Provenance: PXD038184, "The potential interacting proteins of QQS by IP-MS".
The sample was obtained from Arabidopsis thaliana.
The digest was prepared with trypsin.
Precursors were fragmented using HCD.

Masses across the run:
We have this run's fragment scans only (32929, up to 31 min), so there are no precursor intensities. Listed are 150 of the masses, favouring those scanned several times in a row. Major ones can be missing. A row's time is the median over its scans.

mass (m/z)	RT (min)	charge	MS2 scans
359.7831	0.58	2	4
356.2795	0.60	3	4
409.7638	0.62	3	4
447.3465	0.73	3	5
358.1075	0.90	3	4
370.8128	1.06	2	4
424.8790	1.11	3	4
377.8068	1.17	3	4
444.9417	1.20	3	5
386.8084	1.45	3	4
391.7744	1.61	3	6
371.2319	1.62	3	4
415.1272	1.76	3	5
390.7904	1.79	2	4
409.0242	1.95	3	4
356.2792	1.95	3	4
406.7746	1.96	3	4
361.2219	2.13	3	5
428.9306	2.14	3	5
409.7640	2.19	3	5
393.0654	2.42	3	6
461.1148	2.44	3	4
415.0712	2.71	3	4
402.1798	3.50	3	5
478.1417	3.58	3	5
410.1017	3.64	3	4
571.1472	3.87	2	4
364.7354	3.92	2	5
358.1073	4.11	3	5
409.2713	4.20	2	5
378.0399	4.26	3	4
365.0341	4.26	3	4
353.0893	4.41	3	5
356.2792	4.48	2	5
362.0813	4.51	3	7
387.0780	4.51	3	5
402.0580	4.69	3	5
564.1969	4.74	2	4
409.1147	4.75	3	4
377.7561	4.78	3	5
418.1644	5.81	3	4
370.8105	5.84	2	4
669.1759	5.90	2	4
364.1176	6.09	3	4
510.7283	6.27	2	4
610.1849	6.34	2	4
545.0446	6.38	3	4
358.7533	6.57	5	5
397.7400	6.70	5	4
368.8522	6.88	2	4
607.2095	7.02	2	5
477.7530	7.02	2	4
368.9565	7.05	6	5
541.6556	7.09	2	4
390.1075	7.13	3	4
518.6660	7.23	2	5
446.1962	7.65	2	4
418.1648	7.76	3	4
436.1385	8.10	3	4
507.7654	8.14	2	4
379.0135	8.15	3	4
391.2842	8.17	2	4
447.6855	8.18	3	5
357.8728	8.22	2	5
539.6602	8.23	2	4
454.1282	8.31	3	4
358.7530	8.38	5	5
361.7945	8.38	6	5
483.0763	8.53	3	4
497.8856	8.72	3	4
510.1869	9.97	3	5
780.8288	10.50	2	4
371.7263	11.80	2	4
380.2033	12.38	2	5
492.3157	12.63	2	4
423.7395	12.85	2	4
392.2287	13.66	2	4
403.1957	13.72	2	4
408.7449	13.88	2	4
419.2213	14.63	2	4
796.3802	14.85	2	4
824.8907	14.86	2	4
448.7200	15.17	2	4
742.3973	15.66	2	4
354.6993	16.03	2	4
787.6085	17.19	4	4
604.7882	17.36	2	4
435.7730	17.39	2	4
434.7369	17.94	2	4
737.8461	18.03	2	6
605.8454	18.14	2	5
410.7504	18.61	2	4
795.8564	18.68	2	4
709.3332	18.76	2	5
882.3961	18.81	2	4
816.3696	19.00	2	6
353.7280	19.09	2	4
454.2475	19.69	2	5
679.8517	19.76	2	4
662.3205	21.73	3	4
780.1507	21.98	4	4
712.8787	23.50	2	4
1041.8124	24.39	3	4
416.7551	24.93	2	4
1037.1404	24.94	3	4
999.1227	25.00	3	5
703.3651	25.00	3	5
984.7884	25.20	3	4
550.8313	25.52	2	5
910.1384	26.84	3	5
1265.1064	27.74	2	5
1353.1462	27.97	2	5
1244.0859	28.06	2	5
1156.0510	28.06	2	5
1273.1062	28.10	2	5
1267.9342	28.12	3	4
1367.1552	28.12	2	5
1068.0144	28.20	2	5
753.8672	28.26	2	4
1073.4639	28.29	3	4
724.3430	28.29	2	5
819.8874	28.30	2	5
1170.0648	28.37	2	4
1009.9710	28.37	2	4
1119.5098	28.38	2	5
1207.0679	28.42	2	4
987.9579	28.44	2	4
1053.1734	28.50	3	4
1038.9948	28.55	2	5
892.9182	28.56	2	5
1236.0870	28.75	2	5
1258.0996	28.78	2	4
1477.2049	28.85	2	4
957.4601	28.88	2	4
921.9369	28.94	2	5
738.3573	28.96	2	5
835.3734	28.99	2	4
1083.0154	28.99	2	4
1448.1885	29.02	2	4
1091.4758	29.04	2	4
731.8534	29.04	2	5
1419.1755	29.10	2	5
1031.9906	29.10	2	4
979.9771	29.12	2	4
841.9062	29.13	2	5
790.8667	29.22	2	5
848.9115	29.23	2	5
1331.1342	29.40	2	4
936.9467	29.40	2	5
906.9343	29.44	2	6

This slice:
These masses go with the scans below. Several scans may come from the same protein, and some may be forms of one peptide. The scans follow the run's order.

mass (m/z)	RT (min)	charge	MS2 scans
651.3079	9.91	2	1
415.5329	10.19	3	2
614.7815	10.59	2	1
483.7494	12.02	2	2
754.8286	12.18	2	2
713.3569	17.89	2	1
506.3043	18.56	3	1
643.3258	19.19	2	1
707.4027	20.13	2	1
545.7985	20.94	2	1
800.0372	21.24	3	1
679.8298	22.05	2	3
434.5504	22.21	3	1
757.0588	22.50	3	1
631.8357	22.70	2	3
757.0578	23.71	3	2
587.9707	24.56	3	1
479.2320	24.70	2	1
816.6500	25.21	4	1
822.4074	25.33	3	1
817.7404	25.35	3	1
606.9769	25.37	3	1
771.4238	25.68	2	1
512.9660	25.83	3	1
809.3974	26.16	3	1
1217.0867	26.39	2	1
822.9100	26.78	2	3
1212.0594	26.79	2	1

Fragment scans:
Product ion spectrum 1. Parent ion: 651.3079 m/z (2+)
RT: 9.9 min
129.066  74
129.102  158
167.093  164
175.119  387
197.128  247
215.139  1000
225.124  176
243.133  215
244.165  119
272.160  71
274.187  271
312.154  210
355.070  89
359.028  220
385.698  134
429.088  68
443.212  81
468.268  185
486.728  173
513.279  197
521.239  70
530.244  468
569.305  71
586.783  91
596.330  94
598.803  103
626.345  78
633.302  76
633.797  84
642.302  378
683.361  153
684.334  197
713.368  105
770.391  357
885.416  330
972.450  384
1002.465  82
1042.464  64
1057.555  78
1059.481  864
Annotated peaks: 175.119 = y1+, 274.187 = y2+, 468.268 = y3+, 596.330 = y4+, 683.361 = y5+, 770.391 = y6+, 385.698 = y6++, 885.416 = y7+, 443.212 = y7++, 972.450 = y8+, 486.728 = y8++, 1059.481 = y9+, 530.244 = y9++, 586.783 = y10++, 243.133 = b2+, 1042.464 = y9-NH3+, 521.239 = y9-H2O++, 225.124 = b2-H2O+, 312.154 = b3-H2O+, 215.139 = a2+, 642.302 = p-H2O++
Match: ELSSDSSQH(cam)VR
Estimated confidence: 0.75
Other candidates: none
Source protein: Serine/threonine-protein phosphatase 2A 65 kDa regulatory subunit A alpha isoform (PP2AA1, Q38845) (or a close relative), if the peptide is right

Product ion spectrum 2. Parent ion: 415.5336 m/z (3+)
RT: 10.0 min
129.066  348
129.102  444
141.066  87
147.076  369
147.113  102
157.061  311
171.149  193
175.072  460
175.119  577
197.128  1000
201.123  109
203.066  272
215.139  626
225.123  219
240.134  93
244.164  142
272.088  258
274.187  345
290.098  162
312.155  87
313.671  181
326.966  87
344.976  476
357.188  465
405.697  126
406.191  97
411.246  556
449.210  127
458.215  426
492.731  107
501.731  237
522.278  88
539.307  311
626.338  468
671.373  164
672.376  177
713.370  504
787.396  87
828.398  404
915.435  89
Annotated peaks: 175.119 = y1+, 274.187 = y2+, 411.246 = y3+, 539.307 = y4+, 626.338 = y5+, 313.671 = y5++, 713.370 = y6+, 357.188 = y6++, 828.398 = y7+, 915.435 = y8+, 458.215 = y8++, 501.731 = y9++, 522.278 = y4-NH3+, 405.697 = y7-H2O++, 406.191 = y7-NH3++, 449.210 = y8-H2O++, 492.731 = y9-H2O++, 225.123 = b2-H2O+, 312.155 = b3-H2O+, 215.139 = a2+, 147.076 = int SS-CO, 157.061 = int SS-H2O, 175.072 = int SS, 201.123 = int LS, 203.066 = int SD, 272.088 = int SSD-H2O, 290.098 = int SSD
Match: ELSSDSSQHVR
Estimated confidence: 0.99
Other candidates: none
Source protein: Serine/threonine-protein phosphatase 2A 65 kDa regulatory subunit A alpha isoform (PP2AA1, Q38845) (or a close relative)

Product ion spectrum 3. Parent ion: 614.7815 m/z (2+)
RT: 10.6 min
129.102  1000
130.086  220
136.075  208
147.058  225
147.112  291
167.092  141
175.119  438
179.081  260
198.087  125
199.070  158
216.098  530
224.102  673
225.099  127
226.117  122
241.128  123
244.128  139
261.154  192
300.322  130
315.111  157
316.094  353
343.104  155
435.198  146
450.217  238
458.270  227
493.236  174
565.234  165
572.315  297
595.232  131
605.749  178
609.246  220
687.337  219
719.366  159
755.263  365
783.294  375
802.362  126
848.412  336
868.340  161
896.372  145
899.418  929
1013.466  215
Annotated peaks: 175.119 = y1+, 458.270 = y4+, 572.315 = y5+, 687.337 = y6+, 802.362 = y7+, 899.418 = y8+, 450.217 = y8++, 1013.466 = y9+, 216.098 = b2+, 868.340 = b8+, 198.087 = b2-H2O+, 199.070 = b2-NH3+
Match: NTNPDDNPSVR
Estimated confidence: 0.99
Other candidates: none
Source protein: a variant or close relative of Protein HOTHEAD (HTH, Q9S746)

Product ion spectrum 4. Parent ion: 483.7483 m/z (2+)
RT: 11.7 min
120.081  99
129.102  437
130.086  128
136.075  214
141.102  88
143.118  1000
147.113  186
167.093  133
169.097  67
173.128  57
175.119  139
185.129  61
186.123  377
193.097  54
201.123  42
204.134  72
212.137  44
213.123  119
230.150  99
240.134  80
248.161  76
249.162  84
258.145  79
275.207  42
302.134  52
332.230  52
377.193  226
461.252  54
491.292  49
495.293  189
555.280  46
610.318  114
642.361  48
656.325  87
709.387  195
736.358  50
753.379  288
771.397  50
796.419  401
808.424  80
Annotated peaks: 175.119 = y1+, 555.280 = y3+, 656.325 = y4+, 753.379 = y5+, 377.193 = y5++, 736.358 = y5-NH3+, 186.123 = a2+
Match: NVPTWH(cam)R
Estimated confidence: 0.70
Other candidates: none
Source protein: hypothetical protein (AT9943_LOCUS19623, A0A7G2FBV7) (or a close relative), if the peptide is right

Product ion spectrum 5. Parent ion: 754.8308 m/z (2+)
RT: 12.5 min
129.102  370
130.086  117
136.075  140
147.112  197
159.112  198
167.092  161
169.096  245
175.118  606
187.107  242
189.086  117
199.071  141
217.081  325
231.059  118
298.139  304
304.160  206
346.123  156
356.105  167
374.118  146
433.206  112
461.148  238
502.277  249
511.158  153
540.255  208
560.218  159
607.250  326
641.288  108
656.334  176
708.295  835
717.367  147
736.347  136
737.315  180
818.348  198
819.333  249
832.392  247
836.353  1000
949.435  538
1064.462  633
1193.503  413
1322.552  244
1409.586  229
Annotated peaks: 175.118 = y1+, 304.160 = y2+, 433.206 = y3+, 607.250 = y4+, 708.295 = y5+, 836.353 = y6+, 949.435 = y7+, 1064.462 = y8+, 1193.503 = y9+, 1322.552 = y10+, 1409.586 = y11+, 187.107 = b2+, 560.218 = b5+, 818.348 = y6-H2O+, 819.333 = y6-NH3+, 169.096 = b2-H2O+, 298.139 = b3-H2O+, 159.112 = a2+, 189.086 = int SE-CO, 199.071 = int SE-H2O, 217.081 = int SE, 346.123 = int SEE, 356.105 = int EED-H2O, 374.118 = int EED, 461.148 = int SEED
Match: VSEEDIQTC(pam)EER
Estimated confidence: 0.90
Other candidates: none
Source protein: Eukaryotic translation initiation factor 2 subunit alpha homolog (At2g40290, Q9SIZ2)

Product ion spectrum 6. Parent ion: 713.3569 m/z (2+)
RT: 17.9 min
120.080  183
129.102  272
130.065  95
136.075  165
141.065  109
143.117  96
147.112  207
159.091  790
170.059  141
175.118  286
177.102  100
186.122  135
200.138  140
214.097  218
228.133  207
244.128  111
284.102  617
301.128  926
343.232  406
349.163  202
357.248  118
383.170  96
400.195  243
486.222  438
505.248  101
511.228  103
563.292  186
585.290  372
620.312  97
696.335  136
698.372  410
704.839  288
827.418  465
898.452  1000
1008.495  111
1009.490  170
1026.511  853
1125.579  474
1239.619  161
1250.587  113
Annotated peaks: 175.118 = y1+, 349.163 = y2+, 486.222 = y3+, 585.290 = y4+, 698.372 = y5+, 827.418 = y6+, 898.452 = y7+, 1026.511 = y8+, 1125.579 = y9+, 563.292 = y9++, 1239.619 = y10+, 620.312 = y10++, 301.128 = b2+, 400.195 = b3+, 1008.495 = y8-H2O+, 1009.490 = y8-NH3+, 505.248 = y8-NH3++, 284.102 = b2-NH3+, 383.170 = b3-NH3+, 511.228 = b4-NH3+, 704.839 = p-NH3++, 200.138 = int VQ-CO, 228.133 = int VQ, 159.091 = imm W
Match: WNVQAEIVHC(pam)R
Estimated confidence: 0.90
Other candidates: none
Source protein: Photosystem I chlorophyll a/b-binding protein 2, chloroplastic (LHCA2, Q9SYW8)

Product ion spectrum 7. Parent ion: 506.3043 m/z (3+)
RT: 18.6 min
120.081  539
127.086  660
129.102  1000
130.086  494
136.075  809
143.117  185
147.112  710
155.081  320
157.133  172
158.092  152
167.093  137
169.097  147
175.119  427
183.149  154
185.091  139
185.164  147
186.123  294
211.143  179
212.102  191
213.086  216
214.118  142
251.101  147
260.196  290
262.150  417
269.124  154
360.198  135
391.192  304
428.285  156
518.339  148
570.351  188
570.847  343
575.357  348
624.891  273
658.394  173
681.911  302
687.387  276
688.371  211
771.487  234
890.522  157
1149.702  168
Annotated peaks: 147.112 = y1+, 260.196 = y2+, 428.285 = y4+, 518.339 = y10++, 1149.702 = y11+, 575.357 = y11++, 624.891 = y12++, 681.911 = y13++, 155.081 = b2+, 269.124 = b3+, 129.102 = y1-H2O+, 130.086 = y1-NH3+, 127.086 = a2+
Match: GPNVNAAVRPLPALK
Estimated confidence: 0.99
Other candidates: none
Source protein: Protein argonaute 1 (AGO1, O04379)

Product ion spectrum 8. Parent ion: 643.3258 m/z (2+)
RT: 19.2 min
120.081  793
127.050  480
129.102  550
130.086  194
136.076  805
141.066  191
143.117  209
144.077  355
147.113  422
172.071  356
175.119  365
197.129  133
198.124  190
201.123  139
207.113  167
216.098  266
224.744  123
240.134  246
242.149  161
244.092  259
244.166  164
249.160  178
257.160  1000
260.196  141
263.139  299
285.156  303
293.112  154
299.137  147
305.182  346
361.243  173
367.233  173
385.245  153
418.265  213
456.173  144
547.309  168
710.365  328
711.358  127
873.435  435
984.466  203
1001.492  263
Annotated peaks: 147.113 = y1+, 305.182 = y3+, 418.265 = y4+, 547.309 = y5+, 710.365 = y6+, 873.435 = y7+, 1001.492 = y8+, 172.071 = b1+, 285.156 = b2+, 129.102 = y1-H2O+, 130.086 = y1-NH3+, 201.123 = y2-NH3+, 984.466 = y8-NH3+, 144.077 = a1+, 257.160 = a2+, 242.149 = int LQ, 293.112 = int YE, 456.173 = int YYE, 136.076 = imm Y
Match: (cam)-NLQYYEISAK
Estimated confidence: 0.90
Other candidates: none
Source protein: hypothetical protein (AT9943_LOCUS19623, A0A7G2FBV7) (or a close relative)

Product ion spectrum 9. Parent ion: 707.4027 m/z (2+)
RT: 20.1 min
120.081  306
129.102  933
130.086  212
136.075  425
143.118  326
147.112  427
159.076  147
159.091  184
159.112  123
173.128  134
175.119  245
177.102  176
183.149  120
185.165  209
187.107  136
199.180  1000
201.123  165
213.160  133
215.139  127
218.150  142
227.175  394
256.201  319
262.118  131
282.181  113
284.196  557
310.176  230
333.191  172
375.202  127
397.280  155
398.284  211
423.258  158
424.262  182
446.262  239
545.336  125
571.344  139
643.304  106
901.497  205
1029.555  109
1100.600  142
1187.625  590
Annotated peaks: 147.112 = y1+, 218.150 = y2+, 446.262 = y4+, 901.497 = y8+, 1029.555 = y9+, 1100.600 = y10+, 1187.625 = y11+, 227.175 = b2+, 129.102 = y1-H2O+, 130.086 = y1-NH3+, 201.123 = y2-NH3+, 199.180 = a2+
Match: IISAQDQLVEVAK
Estimated confidence: 0.99
Other candidates: none
Source protein: AP-1 complex subunit sigma-1 (AAP19-1, Q8LEZ8) (or a close relative)

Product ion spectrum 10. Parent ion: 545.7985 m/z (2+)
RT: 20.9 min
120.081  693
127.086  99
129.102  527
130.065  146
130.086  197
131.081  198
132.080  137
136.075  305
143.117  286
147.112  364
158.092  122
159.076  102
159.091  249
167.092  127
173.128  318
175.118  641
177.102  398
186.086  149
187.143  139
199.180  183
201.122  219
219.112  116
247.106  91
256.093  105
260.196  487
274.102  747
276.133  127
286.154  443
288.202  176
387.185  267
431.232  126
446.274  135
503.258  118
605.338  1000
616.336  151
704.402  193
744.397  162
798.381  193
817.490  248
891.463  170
Annotated peaks: 175.118 = y1+, 605.338 = y5+, 704.402 = y6+, 817.490 = y7+, 159.076 = b1+, 274.102 = b2+, 387.185 = b3+, 158.092 = y1-NH3+, 256.093 = b2-H2O+, 131.081 = a1+, 136.075 = imm Y
Match: (cam)-TDLVPAYVR
Estimated confidence: 0.75
Other candidates: TD(cam)LVPAYVR 0.10
Source protein: Serine/threonine-protein phosphatase 2A 65 kDa regulatory subunit A alpha isoform (PP2AA1, Q38845)

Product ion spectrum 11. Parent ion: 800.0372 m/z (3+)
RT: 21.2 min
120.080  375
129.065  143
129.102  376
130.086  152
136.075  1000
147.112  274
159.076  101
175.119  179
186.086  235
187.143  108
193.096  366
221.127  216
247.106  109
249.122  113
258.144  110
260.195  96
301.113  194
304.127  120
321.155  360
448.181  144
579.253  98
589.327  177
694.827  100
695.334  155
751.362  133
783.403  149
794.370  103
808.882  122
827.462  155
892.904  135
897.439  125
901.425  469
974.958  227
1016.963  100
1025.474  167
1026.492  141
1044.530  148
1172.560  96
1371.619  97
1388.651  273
Annotated peaks: 147.112 = y1+, 260.195 = y2+, 589.327 = y5+, 783.403 = y6+, 897.439 = y7+, 1044.530 = y8+, 1172.560 = y9+, 1388.651 = y11+, 694.827 = y11++, 751.362 = y12++, 808.882 = y13++, 901.425 = y15++, 974.958 = y16++, 1025.474 = y17++, 129.065 = b2+, 186.086 = b3+, 129.102 = y1-H2O+, 130.086 = y1-NH3+, 1026.492 = y8-H2O+, 1371.619 = y11-NH3+, 892.904 = y15-NH3++, 1016.963 = y17-NH3++, 579.253 = b6-H2O+, 794.370 = p-NH3+++, 221.127 = int TF-CO, 249.122 = int TF, 301.113 = int GQD, 448.181 = int FGQD, 120.080 = imm F, 136.075 = imm Y, 695.334 = y11++ isotope
Match: GAGYTFGQDISEQFNH(cam)TNNLK
Estimated confidence: 0.90
Other candidates: none
Source protein: Serine/threonine-protein phosphatase PP2A-3 catalytic subunit (PP2A3, Q07100) (or a close relative)

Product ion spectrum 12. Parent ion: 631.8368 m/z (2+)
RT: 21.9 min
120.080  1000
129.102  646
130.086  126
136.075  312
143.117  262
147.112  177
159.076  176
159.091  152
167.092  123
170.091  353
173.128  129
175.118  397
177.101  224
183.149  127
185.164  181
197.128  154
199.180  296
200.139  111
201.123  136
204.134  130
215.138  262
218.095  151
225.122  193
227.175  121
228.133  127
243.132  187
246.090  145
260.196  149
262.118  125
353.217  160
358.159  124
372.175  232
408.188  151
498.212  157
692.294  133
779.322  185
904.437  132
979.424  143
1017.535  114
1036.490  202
Annotated peaks: 147.112 = y1+, 408.188 = y3+, 1036.490 = y9+, 227.175 = b2+, 129.102 = y1-H2O+, 130.086 = y1-NH3+, 199.180 = a2+
Match: LLTDDALLC(pam)SK
Estimated confidence: 0.40
Other candidates: none
Source protein: Histidine biosynthesis bifunctional protein hisIE, chloroplastic (HISN2, O82768), if the peptide is right

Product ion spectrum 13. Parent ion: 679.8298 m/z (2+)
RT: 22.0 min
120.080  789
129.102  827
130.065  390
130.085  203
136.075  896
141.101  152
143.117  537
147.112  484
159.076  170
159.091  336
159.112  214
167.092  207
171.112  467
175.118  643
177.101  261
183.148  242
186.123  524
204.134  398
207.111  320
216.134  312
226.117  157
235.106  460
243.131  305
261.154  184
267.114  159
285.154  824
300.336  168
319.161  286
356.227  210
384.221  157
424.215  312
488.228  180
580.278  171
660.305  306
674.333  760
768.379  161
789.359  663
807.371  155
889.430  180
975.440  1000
Annotated peaks: 175.118 = y1+, 674.333 = y5+, 789.359 = y6+, 975.440 = y7+, 488.228 = y7++, 171.112 = b2+, 285.154 = b3+, 384.221 = b4+, 143.117 = a2+, 356.227 = a4+, 120.080 = imm F, 159.091 = imm W
Match: GLNVWDGFTH(cam)R
Estimated confidence: 0.70
Other candidates: none
Source protein: Myrosinase 2 (TGG2, Q9C5C2) (or a close relative), if the peptide is right

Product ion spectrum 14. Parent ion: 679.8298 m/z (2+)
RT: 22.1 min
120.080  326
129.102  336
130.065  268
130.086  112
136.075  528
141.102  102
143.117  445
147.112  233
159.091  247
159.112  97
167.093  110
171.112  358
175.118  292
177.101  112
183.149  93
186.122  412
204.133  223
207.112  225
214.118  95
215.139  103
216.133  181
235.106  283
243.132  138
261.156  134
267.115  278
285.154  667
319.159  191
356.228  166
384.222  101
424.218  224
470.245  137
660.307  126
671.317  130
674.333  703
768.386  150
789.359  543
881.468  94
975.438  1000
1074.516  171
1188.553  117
Annotated peaks: 175.118 = y1+, 470.245 = y3+, 674.333 = y5+, 789.359 = y6+, 975.438 = y7+, 1188.553 = y9+, 171.112 = b2+, 285.154 = b3+, 384.222 = b4+, 143.117 = a2+, 356.228 = a4+, 671.317 = p-NH3++, 186.122 = int NV-CO, 214.118 = int NV, 120.080 = imm F, 159.091 = imm W
Match: GLNVWDGFTH(cam)R
Estimated confidence: 0.75
Other candidates: none
Source protein: Myrosinase 2 (TGG2, Q9C5C2) (or a close relative), if the peptide is right

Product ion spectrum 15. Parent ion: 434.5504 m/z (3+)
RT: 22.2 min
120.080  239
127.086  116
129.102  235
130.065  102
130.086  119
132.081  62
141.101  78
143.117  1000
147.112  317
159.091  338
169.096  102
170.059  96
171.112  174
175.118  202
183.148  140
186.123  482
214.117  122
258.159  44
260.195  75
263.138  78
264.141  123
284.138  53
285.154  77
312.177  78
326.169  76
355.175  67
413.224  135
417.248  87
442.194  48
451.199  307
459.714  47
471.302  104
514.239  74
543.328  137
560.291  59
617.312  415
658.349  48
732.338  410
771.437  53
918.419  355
Annotated peaks: 175.118 = y1+, 312.177 = y2+, 413.224 = y3+, 560.291 = y4+, 617.312 = y5+, 732.338 = y6+, 918.419 = y7+, 459.714 = y7++, 171.112 = b2+, 285.154 = b3+, 451.199 = y7-NH3++, 143.117 = a2+, 186.123 = int NV-CO, 214.117 = int NV, 120.080 = imm F, 159.091 = imm W
Match: GLNVWDGFTHR
Estimated confidence: 0.99
Other candidates: none
Source protein: Myrosinase 2 (TGG2, Q9C5C2) (or a close relative)

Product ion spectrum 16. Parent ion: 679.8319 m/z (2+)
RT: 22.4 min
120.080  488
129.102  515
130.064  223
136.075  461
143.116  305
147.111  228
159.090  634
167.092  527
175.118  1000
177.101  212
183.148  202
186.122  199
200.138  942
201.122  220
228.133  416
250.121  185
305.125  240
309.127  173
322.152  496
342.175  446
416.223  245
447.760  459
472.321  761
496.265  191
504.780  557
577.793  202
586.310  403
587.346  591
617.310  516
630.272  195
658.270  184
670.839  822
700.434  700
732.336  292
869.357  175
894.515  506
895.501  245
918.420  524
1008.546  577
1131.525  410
Relative to scan 15, the neutral mass is about 57.02 Da heavier. The peaks in common include scan 15's y1+, y5+, y6+ and y7+. Moved by the same mass: scan 15's b2+ to 228.133, b3+ to 342.175.
Annotated peaks: 175.118 = y1+, 617.310 = y5+, 732.336 = y6+, 918.420 = y7+, 1131.525 = y9+, 228.133 = b2+, 342.175 = b3+, 200.138 = a2+, 120.080 = imm F, 159.090 = imm W
Match: (cam)-GLNVWDGFTHR
Estimated confidence: 0.60
Other candidates: none
Source protein: Myrosinase 2 (TGG2, Q9C5C2) (or a close relative), if the peptide is right

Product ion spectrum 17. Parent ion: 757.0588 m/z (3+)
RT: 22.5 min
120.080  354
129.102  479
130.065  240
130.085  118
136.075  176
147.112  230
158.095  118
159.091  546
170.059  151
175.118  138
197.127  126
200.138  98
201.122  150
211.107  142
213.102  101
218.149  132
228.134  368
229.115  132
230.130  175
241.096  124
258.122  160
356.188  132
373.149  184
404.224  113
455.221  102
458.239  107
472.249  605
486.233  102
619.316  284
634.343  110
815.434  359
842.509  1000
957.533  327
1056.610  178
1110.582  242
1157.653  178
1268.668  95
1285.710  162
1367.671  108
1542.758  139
Annotated peaks: 147.112 = y1+, 472.249 = y4+, 619.316 = y5+, 815.434 = y7+, 1542.758 = y14+, 258.122 = b2+, 373.149 = b3+, 486.233 = b4+, 129.102 = y1-H2O+, 130.085 = y1-NH3+, 455.221 = y4-NH3+, 404.224 = b7-NH3++, 230.130 = a2+, 458.239 = a4+, 120.080 = imm F, 159.091 = imm W
Match: WADIIKPGSVNTD(cam)PVFPNNK
Estimated confidence: 0.35
Other candidates: none
Source protein: Photosystem I chlorophyll a/b-binding protein 2, chloroplastic (LHCA2, Q9SYW8), if the peptide is right

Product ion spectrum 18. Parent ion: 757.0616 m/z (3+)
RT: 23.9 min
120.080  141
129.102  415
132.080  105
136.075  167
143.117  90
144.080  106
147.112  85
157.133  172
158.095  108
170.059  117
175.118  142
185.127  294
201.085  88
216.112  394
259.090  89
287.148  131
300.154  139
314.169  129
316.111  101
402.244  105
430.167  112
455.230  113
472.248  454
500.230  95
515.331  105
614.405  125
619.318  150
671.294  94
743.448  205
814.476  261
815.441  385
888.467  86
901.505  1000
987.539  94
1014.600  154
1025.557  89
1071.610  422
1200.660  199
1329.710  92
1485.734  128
Annotated peaks: 147.112 = y1+, 472.248 = y4+, 619.318 = y5+, 815.441 = y7+, 1485.734 = y14+, 430.167 = b3+, 1025.557 = b9+, 129.102 = y1-H2O+, 455.230 = y4-NH3+, 216.112 = a1+, 287.148 = a2+, 300.154 = int ADI, 120.080 = imm F
Match: (cam)-WADIIKPGSVNTDPVFPNNK
Estimated confidence: 0.25
Other candidates: WAD(cam)IIKPGSVNTDPVFPNNK 0.10
Source protein: Photosystem I chlorophyll a/b-binding protein 2, chloroplastic (LHCA2, Q9SYW8), if the peptide is right

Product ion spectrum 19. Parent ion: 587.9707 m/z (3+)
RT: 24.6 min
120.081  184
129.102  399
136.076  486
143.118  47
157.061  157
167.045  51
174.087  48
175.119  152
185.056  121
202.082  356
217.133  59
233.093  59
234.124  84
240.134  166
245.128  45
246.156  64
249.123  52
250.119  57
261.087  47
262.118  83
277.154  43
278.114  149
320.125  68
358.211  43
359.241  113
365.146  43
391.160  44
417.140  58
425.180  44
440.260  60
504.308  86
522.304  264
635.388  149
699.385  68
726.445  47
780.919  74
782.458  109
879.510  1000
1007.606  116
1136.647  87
Annotated peaks: 175.119 = y1+, 246.156 = y2+, 359.241 = y3+, 522.304 = y4+, 635.388 = y5+, 782.458 = y6+, 879.510 = y7+, 440.260 = y7++, 1007.606 = y8+, 504.308 = y8++, 1136.647 = y9+, 699.385 = y11++, 780.919 = y12++, 202.082 = b2+, 365.146 = b3+, 185.056 = b2-NH3+, 174.087 = a2+, 217.133 = int PF-CO, 234.124 = int NF-CO, 245.128 = int PF, 250.119 = int NY-CO, 262.118 = int NF, 277.154 = int LY, 278.114 = int NY, 358.211 = int PFL, 391.160 = int NFE, 425.180 = int YNF, 120.081 = imm F, 136.076 = imm Y
Match: SNYNFEKPFLYLAR
Estimated confidence: 0.99
Other candidates: none
Source protein: hypothetical protein (AT9943_LOCUS19623, A0A7G2FBV7) (or a close relative)

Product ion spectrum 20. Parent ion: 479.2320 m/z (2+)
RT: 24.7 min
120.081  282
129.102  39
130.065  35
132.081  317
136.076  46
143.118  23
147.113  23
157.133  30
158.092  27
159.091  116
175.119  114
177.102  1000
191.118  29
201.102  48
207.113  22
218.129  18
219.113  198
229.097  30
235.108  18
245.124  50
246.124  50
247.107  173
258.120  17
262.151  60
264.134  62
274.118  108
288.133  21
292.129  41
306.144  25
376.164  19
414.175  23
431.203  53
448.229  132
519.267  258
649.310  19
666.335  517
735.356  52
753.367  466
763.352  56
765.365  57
Annotated peaks: 175.119 = y1+, 262.151 = y2+, 448.229 = y3+, 519.267 = y4+, 666.335 = y5+, 753.367 = y6+, 292.129 = b2+, 158.092 = y1-NH3+, 245.124 = y2-NH3+, 431.203 = y3-NH3+, 649.310 = y5-NH3+, 735.356 = y6-H2O+, 274.118 = b2-H2O+, 177.102 = a1+, 264.134 = a2+, 191.118 = int FA-CO, 207.113 = int SF-CO, 219.113 = int FA, 235.108 = int SF, 288.133 = int SFA-H2O, 306.144 = int SFA, 120.081 = imm F, 159.091 = imm W
Match: (cam)-FSFAWSR
Estimated confidence: 0.85
Other candidates: none
Source protein: Myrosinase 2 (TGG2, Q9C5C2)

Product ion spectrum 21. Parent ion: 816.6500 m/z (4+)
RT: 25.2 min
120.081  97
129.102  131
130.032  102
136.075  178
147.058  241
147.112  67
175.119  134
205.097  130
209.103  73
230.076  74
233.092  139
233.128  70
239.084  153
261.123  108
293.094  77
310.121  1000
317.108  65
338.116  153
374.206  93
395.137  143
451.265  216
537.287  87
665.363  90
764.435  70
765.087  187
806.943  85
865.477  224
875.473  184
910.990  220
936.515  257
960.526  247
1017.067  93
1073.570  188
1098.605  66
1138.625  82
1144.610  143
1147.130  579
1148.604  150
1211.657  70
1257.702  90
Annotated peaks: 175.119 = y1+, 451.265 = y3+, 665.363 = y5+, 764.435 = y6+, 865.477 = y7+, 936.515 = y8+, 1073.570 = y9+, 537.287 = y9++, 1144.610 = y10+, 1257.702 = y11+, 806.943 = y14++, 875.473 = y15++, 910.990 = y16++, 960.526 = y17++, 1017.067 = y18++, 1098.605 = y19++, 1147.130 = y20++, 765.087 = y20+++, 1211.657 = y21++, 338.116 = b2+, 395.137 = b3+, 374.206 = y6-NH3++, 147.058 = a1+, 310.121 = a2+, 209.103 = int AH, 230.076 = int GGD, 233.128 = int PY-CO, 261.123 = int PY, 317.108 = int GGDS, 136.075 = imm Y
Match: C(pam)YGGDSSTEPYIVAHNQLLAHATVVDLYR
Estimated confidence: 0.75
Other candidates: none
Source protein: Myrosinase 2 (TGG2, Q9C5C2), if the peptide is right

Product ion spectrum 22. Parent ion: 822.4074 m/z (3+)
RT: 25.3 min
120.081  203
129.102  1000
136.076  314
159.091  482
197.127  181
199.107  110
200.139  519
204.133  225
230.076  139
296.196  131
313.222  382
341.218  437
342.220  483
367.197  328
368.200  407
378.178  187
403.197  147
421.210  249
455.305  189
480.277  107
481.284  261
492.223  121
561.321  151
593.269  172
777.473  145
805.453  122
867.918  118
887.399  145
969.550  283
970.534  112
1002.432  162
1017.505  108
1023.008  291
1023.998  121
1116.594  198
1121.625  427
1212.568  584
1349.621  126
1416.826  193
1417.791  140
Annotated peaks: 204.133 = y2+, 378.178 = y3+, 492.223 = y4+, 593.269 = y5+, 887.399 = y7+, 1002.432 = y8+, 1212.568 = y10+, 1349.621 = y11+, 1023.008 = y18++, 421.210 = b3+, 1116.594 = b10+, 129.102 = y1-H2O+, 403.197 = b3-H2O+, 120.081 = imm F, 136.076 = imm Y
Match: KYEPTIGVEVHPLDFFTNC(pam)GK
Estimated confidence: 0.90
Other candidates: none
Source protein: hypothetical protein (AT9943_LOCUS19623, A0A7G2FBV7) (or a close relative)

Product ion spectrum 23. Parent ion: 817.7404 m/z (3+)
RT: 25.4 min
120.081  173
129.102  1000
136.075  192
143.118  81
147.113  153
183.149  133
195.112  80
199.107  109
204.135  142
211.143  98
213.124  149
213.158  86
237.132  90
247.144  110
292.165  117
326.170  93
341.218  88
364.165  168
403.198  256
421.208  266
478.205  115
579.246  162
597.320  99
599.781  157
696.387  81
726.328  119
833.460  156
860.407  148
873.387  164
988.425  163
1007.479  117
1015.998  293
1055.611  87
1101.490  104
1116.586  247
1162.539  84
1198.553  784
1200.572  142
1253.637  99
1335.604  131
Relative to scan 22, the neutral mass is about 14.00 Da lighter. Shared peaks include that scan's b3+, b10+ and y2+. Shifted by that mass, divided by the ion's charge: that scan's y7+ to 873.387, y8+ to 988.425, y10+ to 1198.553, y11+ to 1335.604, y18++ to 1015.998.
Annotated peaks: 147.113 = y1+, 204.135 = y2+, 364.165 = y3+, 478.205 = y4+, 579.246 = y5+, 726.328 = y6+, 873.387 = y7+, 988.425 = y8+, 1101.490 = y9+, 1198.553 = y10+, 599.781 = y10++, 1335.604 = y11+, 860.407 = y15++, 1015.998 = y18++, 292.165 = b2+, 421.208 = b3+, 1116.586 = b10+, 1253.637 = b11+, 129.102 = y1-H2O+, 1007.479 = y18-NH3++, 403.198 = b3-H2O+, 183.149 = int PL-CO, 199.107 = int PT, 211.143 = int PL, 237.132 = int VH, 326.170 = int PLD, 597.320 = int PTIGVE, 120.081 = imm F, 136.075 = imm Y
Match: KYEPTIGVEVHPLDFFTNC(cam)GK
Estimated confidence: 0.99
Other candidates: none
Source protein: hypothetical protein (AT9943_LOCUS19623, A0A7G2FBV7) (or a close relative)

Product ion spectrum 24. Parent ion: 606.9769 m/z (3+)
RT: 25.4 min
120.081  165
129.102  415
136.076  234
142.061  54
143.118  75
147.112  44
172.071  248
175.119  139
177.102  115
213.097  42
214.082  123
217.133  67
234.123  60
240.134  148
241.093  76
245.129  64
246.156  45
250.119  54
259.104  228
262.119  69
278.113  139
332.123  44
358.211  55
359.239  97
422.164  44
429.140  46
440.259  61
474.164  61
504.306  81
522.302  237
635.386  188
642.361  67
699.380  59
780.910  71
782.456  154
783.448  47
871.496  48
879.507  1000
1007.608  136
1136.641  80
Against scan 19, the neutral mass is about 57.02 Da heavier. The peaks in common include scan 19's y6+, y7+, y7++, y8+, y8++, y9+, y11++ and y12++. Shifted by that mass: scan 19's b2+ to 259.104, b3+ to 422.164.
Annotated peaks: 175.119 = y1+, 246.156 = y2+, 359.239 = y3+, 522.302 = y4+, 635.386 = y5+, 782.456 = y6+, 879.507 = y7+, 440.259 = y7++, 1007.608 = y8+, 504.306 = y8++, 1136.641 = y9+, 642.361 = y10++, 699.380 = y11++, 780.910 = y12++, 259.104 = b2+, 422.164 = b3+, 241.093 = b2-H2O+, 217.133 = int PF-CO, 234.123 = int NF-CO, 245.129 = int PF, 250.119 = int NY-CO, 262.119 = int NF, 278.113 = int NY, 358.211 = int PFL, 120.081 = imm F, 136.076 = imm Y
Match: (cam)-SNYNFEKPFLYLAR
Estimated confidence: 0.70
Other candidates: none
Source protein: hypothetical protein (AT9943_LOCUS19623, A0A7G2FBV7) (or a close relative), if the peptide is right

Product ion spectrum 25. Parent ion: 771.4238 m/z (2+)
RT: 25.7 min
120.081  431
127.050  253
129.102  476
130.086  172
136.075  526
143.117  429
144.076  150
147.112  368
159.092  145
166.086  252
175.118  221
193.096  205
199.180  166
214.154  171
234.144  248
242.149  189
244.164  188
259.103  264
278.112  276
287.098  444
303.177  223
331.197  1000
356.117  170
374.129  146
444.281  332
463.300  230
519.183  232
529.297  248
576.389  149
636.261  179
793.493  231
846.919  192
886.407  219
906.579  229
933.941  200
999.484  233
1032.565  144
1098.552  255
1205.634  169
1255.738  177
Annotated peaks: 147.112 = y1+, 234.144 = y2+, 331.197 = y3+, 444.281 = y4+, 793.493 = y7+, 906.579 = y8+, 1255.738 = y11+, 287.098 = b2+, 374.129 = b3+, 636.261 = b5+, 886.407 = b7+, 999.484 = b8+, 1098.552 = b9+, 129.102 = y1-H2O+, 130.086 = y1-NH3+, 356.117 = b3-H2O+, 519.183 = b4-H2O+, 144.076 = a1+, 259.103 = a2+, 463.300 = int VLHL, 136.075 = imm Y
Match: (cam)-NDSYVLHLVLPSK
Estimated confidence: 0.65
Other candidates: ND(cam)SYVLHLVLPSK 0.10
Source protein: hypothetical protein (AT9943_LOCUS19623, A0A7G2FBV7) (or a close relative), if the peptide is right

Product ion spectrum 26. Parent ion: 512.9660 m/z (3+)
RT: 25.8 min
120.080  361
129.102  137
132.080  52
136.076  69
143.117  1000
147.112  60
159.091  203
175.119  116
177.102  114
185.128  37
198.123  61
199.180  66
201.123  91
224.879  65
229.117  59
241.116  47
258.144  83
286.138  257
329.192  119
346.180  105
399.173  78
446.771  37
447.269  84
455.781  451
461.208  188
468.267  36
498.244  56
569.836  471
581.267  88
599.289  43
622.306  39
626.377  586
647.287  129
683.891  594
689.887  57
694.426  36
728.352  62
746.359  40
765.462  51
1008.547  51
Annotated peaks: 175.119 = y1+, 329.192 = y3+, 455.781 = y8++, 569.836 = y10++, 626.377 = y11++, 683.891 = y12++, 286.138 = b2+, 468.267 = y4-NH3+, 694.426 = y6-NH3+, 765.462 = y7-NH3+, 447.269 = y8-NH3++, 1008.547 = y9-NH3+, 143.117 = a1+, 258.144 = a2+, 185.128 = int AL, 201.123 = int DI-CO, 229.117 = int DI
Match: (cam)-IDILDQALLRPGR
Estimated confidence: 0.80
Other candidates: none
Source protein: hypothetical protein (AT9943_LOCUS19623, A0A7G2FBV7) (or a close relative), if the peptide is right

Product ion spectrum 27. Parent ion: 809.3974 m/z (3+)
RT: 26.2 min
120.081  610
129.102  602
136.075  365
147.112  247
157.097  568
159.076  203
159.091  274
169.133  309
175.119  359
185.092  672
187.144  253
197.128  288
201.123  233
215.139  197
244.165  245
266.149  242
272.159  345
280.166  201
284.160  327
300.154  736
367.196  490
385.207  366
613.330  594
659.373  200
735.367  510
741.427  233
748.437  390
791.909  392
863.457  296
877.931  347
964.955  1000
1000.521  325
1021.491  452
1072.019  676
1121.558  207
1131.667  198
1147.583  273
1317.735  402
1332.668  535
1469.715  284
Annotated peaks: 175.119 = y1+, 748.437 = y6+, 863.457 = y7+, 1000.521 = y8+, 1147.583 = y9+, 1332.668 = y11+, 1469.715 = y12+, 735.367 = y12++, 791.909 = y13++, 877.931 = y15++, 964.955 = y16++, 1021.491 = y17++, 1072.019 = y18++, 1121.558 = y19++, 185.092 = b2+, 284.160 = b3+, 385.207 = b4+, 266.149 = b3-H2O+, 367.196 = b4-H2O+, 157.097 = a2+, 169.133 = int PV-CO, 187.144 = int TI-CO, 197.128 = int PV, 201.123 = int VT, 215.139 = int TI, 300.154 = int DLA, 120.081 = imm F
Match: SPVTIC(pam)GDIHGQFHDLAELFR
Estimated confidence: 0.90
Other candidates: none
Source protein: Serine/threonine-protein phosphatase PP2A-3 catalytic subunit (PP2A3, Q07100) (or a close relative)

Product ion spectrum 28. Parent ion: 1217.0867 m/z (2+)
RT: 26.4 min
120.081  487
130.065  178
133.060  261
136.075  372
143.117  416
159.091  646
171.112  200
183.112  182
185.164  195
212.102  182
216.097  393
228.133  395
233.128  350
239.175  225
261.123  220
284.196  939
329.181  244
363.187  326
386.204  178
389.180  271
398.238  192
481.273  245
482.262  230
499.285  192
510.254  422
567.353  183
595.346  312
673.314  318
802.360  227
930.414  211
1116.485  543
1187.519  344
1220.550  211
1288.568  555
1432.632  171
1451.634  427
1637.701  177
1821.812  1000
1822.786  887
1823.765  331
Annotated peaks: 363.187 = y3+, 510.254 = y4+, 673.314 = y5+, 802.360 = y6+, 930.414 = y7+, 1116.485 = y9+, 1187.519 = y10+, 1288.568 = y11+, 1451.634 = y12+, 1637.701 = y13+, 1821.812 = y15+, 171.112 = b2+, 284.196 = b3+, 595.346 = b6-NH3+, 143.117 = a2+, 216.097 = int NT, 228.133 = int LN, 329.181 = int LNT, 398.238 = int GILN, 120.081 = imm F, 136.075 = imm Y, 159.091 = imm W
Match: IGILNTPSWYTAGEQEYFTDK
Estimated confidence: 0.99
Other candidates: none
Source protein: Photosystem I chlorophyll a/b-binding protein 2, chloroplastic (LHCA2, Q9SYW8)

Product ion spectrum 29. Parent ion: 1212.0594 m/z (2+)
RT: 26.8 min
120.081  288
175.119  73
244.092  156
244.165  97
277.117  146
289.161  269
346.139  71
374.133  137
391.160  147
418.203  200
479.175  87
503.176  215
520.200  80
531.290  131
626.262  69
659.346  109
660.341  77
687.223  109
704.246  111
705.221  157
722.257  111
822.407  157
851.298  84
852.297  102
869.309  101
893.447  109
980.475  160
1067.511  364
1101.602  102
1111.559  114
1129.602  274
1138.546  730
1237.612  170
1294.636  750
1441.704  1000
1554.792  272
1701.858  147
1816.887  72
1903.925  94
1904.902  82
Annotated peaks: 175.119 = y1+, 289.161 = y3+, 418.203 = y4+, 531.290 = y5+, 659.346 = y6+, 822.407 = y7+, 893.447 = y8+, 980.475 = y9+, 1067.511 = y10+, 1138.546 = y11+, 1237.612 = y12+, 1294.636 = y13+, 1441.704 = y14+, 1554.792 = y15+, 1701.858 = y16+, 1816.887 = y17+, 1903.925 = y18+, 244.092 = b2+, 391.160 = b3+, 520.200 = b4+, 722.257 = b6+, 374.133 = b3-NH3+, 503.176 = b4-NH3+, 704.246 = b6-H2O+, 852.297 = b7-NH3+, 277.117 = int FE, 479.175 = int DFES, 120.081 = imm F
Match: QDFESDFIFGVASSAYQIEGGR
Estimated confidence: 0.99
Other candidates: none
Source protein: Myrosinase 2 (TGG2, Q9C5C2)

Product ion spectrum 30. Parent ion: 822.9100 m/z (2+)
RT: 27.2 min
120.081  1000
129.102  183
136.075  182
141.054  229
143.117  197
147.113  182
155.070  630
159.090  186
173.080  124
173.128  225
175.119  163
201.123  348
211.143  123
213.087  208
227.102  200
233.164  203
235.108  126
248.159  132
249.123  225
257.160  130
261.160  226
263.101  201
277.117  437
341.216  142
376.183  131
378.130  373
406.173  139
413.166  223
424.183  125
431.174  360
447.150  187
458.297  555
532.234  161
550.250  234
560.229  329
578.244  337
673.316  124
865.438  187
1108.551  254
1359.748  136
Annotated peaks: 147.113 = y1+, 248.159 = y2+, 458.297 = y4+, 865.438 = y7+, 1108.551 = y9+, 277.117 = b2+, 424.183 = b3+, 129.102 = y1-H2O+, 406.173 = b3-H2O+, 249.123 = a2+, 120.081 = imm F, 159.090 = imm W
Match: EFFLGWFMEPLTK
Estimated confidence: 0.99
Other candidates: none
Source protein: Myrosinase 2 (TGG2, Q9C5C2) (or a close relative)

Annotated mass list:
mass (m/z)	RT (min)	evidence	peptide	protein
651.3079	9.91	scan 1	ELSSDSSQH(cam)VR (uncertain)	PP2AA1 (or a close relative), if the peptide is right
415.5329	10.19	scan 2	ELSSDSSQHVR	PP2AA1 (or a close relative)
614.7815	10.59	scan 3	NTNPDDNPSVR	a variant or close relative of HTH
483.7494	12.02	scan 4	NVPTWH(cam)R (uncertain)	hypothetical protein (A0A7G2FBV7) (or a close relative), if the peptide is right
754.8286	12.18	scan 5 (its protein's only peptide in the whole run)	VSEEDIQTC(pam)EER	At2g40290 (rests on one peptide)
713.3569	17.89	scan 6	WNVQAEIVHC(pam)R	LHCA2
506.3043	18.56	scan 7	GPNVNAAVRPLPALK	AGO1
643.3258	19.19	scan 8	(cam)-NLQYYEISAK	hypothetical protein (A0A7G2FBV7) (or a close relative)
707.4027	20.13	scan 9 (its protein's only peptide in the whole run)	IISAQDQLVEVAK	AAP19-1 (or a close relative) (rests on one peptide)
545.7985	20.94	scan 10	(cam)-TDLVPAYVR (site uncertain)	PP2AA1
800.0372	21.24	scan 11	GAGYTFGQDISEQFNH(cam)TNNLK	PP2A3 (or a close relative)
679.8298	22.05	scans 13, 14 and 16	GLNVWDGFTH(cam)R (uncertain)	TGG2 (or a close relative), if the peptide is right
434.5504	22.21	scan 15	GLNVWDGFTHR	TGG2 (or a close relative)
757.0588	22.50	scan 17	WADIIKPGSVNTD(cam)PVFPNNK (only a guess)	LHCA2, if the peptide is right
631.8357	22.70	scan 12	LLTDDALLC(pam)SK (only a guess)	HISN2, if the peptide is right
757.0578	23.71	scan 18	(cam)-WADIIKPGSVNTDPVFPNNK (only a guess)	LHCA2, if the peptide is right
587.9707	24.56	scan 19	SNYNFEKPFLYLAR	hypothetical protein (A0A7G2FBV7) (or a close relative)
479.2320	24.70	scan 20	(cam)-FSFAWSR	TGG2
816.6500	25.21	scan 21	C(pam)YGGDSSTEPYIVAHNQLLAHATVVDLYR (uncertain)	TGG2, if the peptide is right
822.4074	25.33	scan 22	KYEPTIGVEVHPLDFFTNC(pam)GK	hypothetical protein (A0A7G2FBV7) (or a close relative)
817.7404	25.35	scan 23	KYEPTIGVEVHPLDFFTNC(cam)GK	hypothetical protein (A0A7G2FBV7) (or a close relative)
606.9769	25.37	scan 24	(cam)-SNYNFEKPFLYLAR (uncertain)	hypothetical protein (A0A7G2FBV7) (or a close relative), if the peptide is right
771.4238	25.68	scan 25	(cam)-NDSYVLHLVLPSK (uncertain)	hypothetical protein (A0A7G2FBV7) (or a close relative), if the peptide is right
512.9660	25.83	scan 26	(cam)-IDILDQALLRPGR (uncertain)	hypothetical protein (A0A7G2FBV7) (or a close relative), if the peptide is right
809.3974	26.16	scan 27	SPVTIC(pam)GDIHGQFHDLAELFR	PP2A3 (or a close relative)
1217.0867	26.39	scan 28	IGILNTPSWYTAGEQEYFTDK	LHCA2
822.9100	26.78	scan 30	EFFLGWFMEPLTK	TGG2 (or a close relative)
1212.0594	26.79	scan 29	QDFESDFIFGVASSAYQIEGGR	TGG2

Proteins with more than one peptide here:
- Scans 2 and 10: 2 peptides of Serine/threonine-protein phosphatase 2A 65 kDa regulatory subunit A alpha isoform (PP2AA1, Q38845). These scans cover residues 279-287 and 326-336 of its 588 residues. 1 of the peptides could also come from a close relative. Scan 1 may belong here too.
- Scans 6 and 28: 2 peptides of Photosystem I chlorophyll a/b-binding protein 2, chloroplastic (LHCA2, Q9SYW8). These scans cover residues 89-99 and 117-137 of its 257 residues. Scans 17 and 18 may belong here too.
- Scans 8, 19, 22 and 23: 3 peptides of hypothetical protein (AT9943_LOCUS19623, A0A7G2FBV7). These scans cover residues 440-460 and 545-568 of its 620 residues. Each could also come from a close relative. Scans 4, 24, 25 and 26 may belong here too.
- Scans 11 and 27: 2 peptides of Serine/threonine-protein phosphatase PP2A-3 catalytic subunit (PP2A3, Q07100). These scans cover residues 54-74 and 219-239 of its 313 residues. Each could also come from a close relative.
- Scans 15, 20, 29 and 30: 4 peptides of Myrosinase 2 (TGG2, Q9C5C2). These scans cover residues 53-74, 77-87, 126-132 and 309-321 of its 547 residues. 2 of the peptides could also come from a close relative. Scans 13, 14, 16 and 21 may belong here too.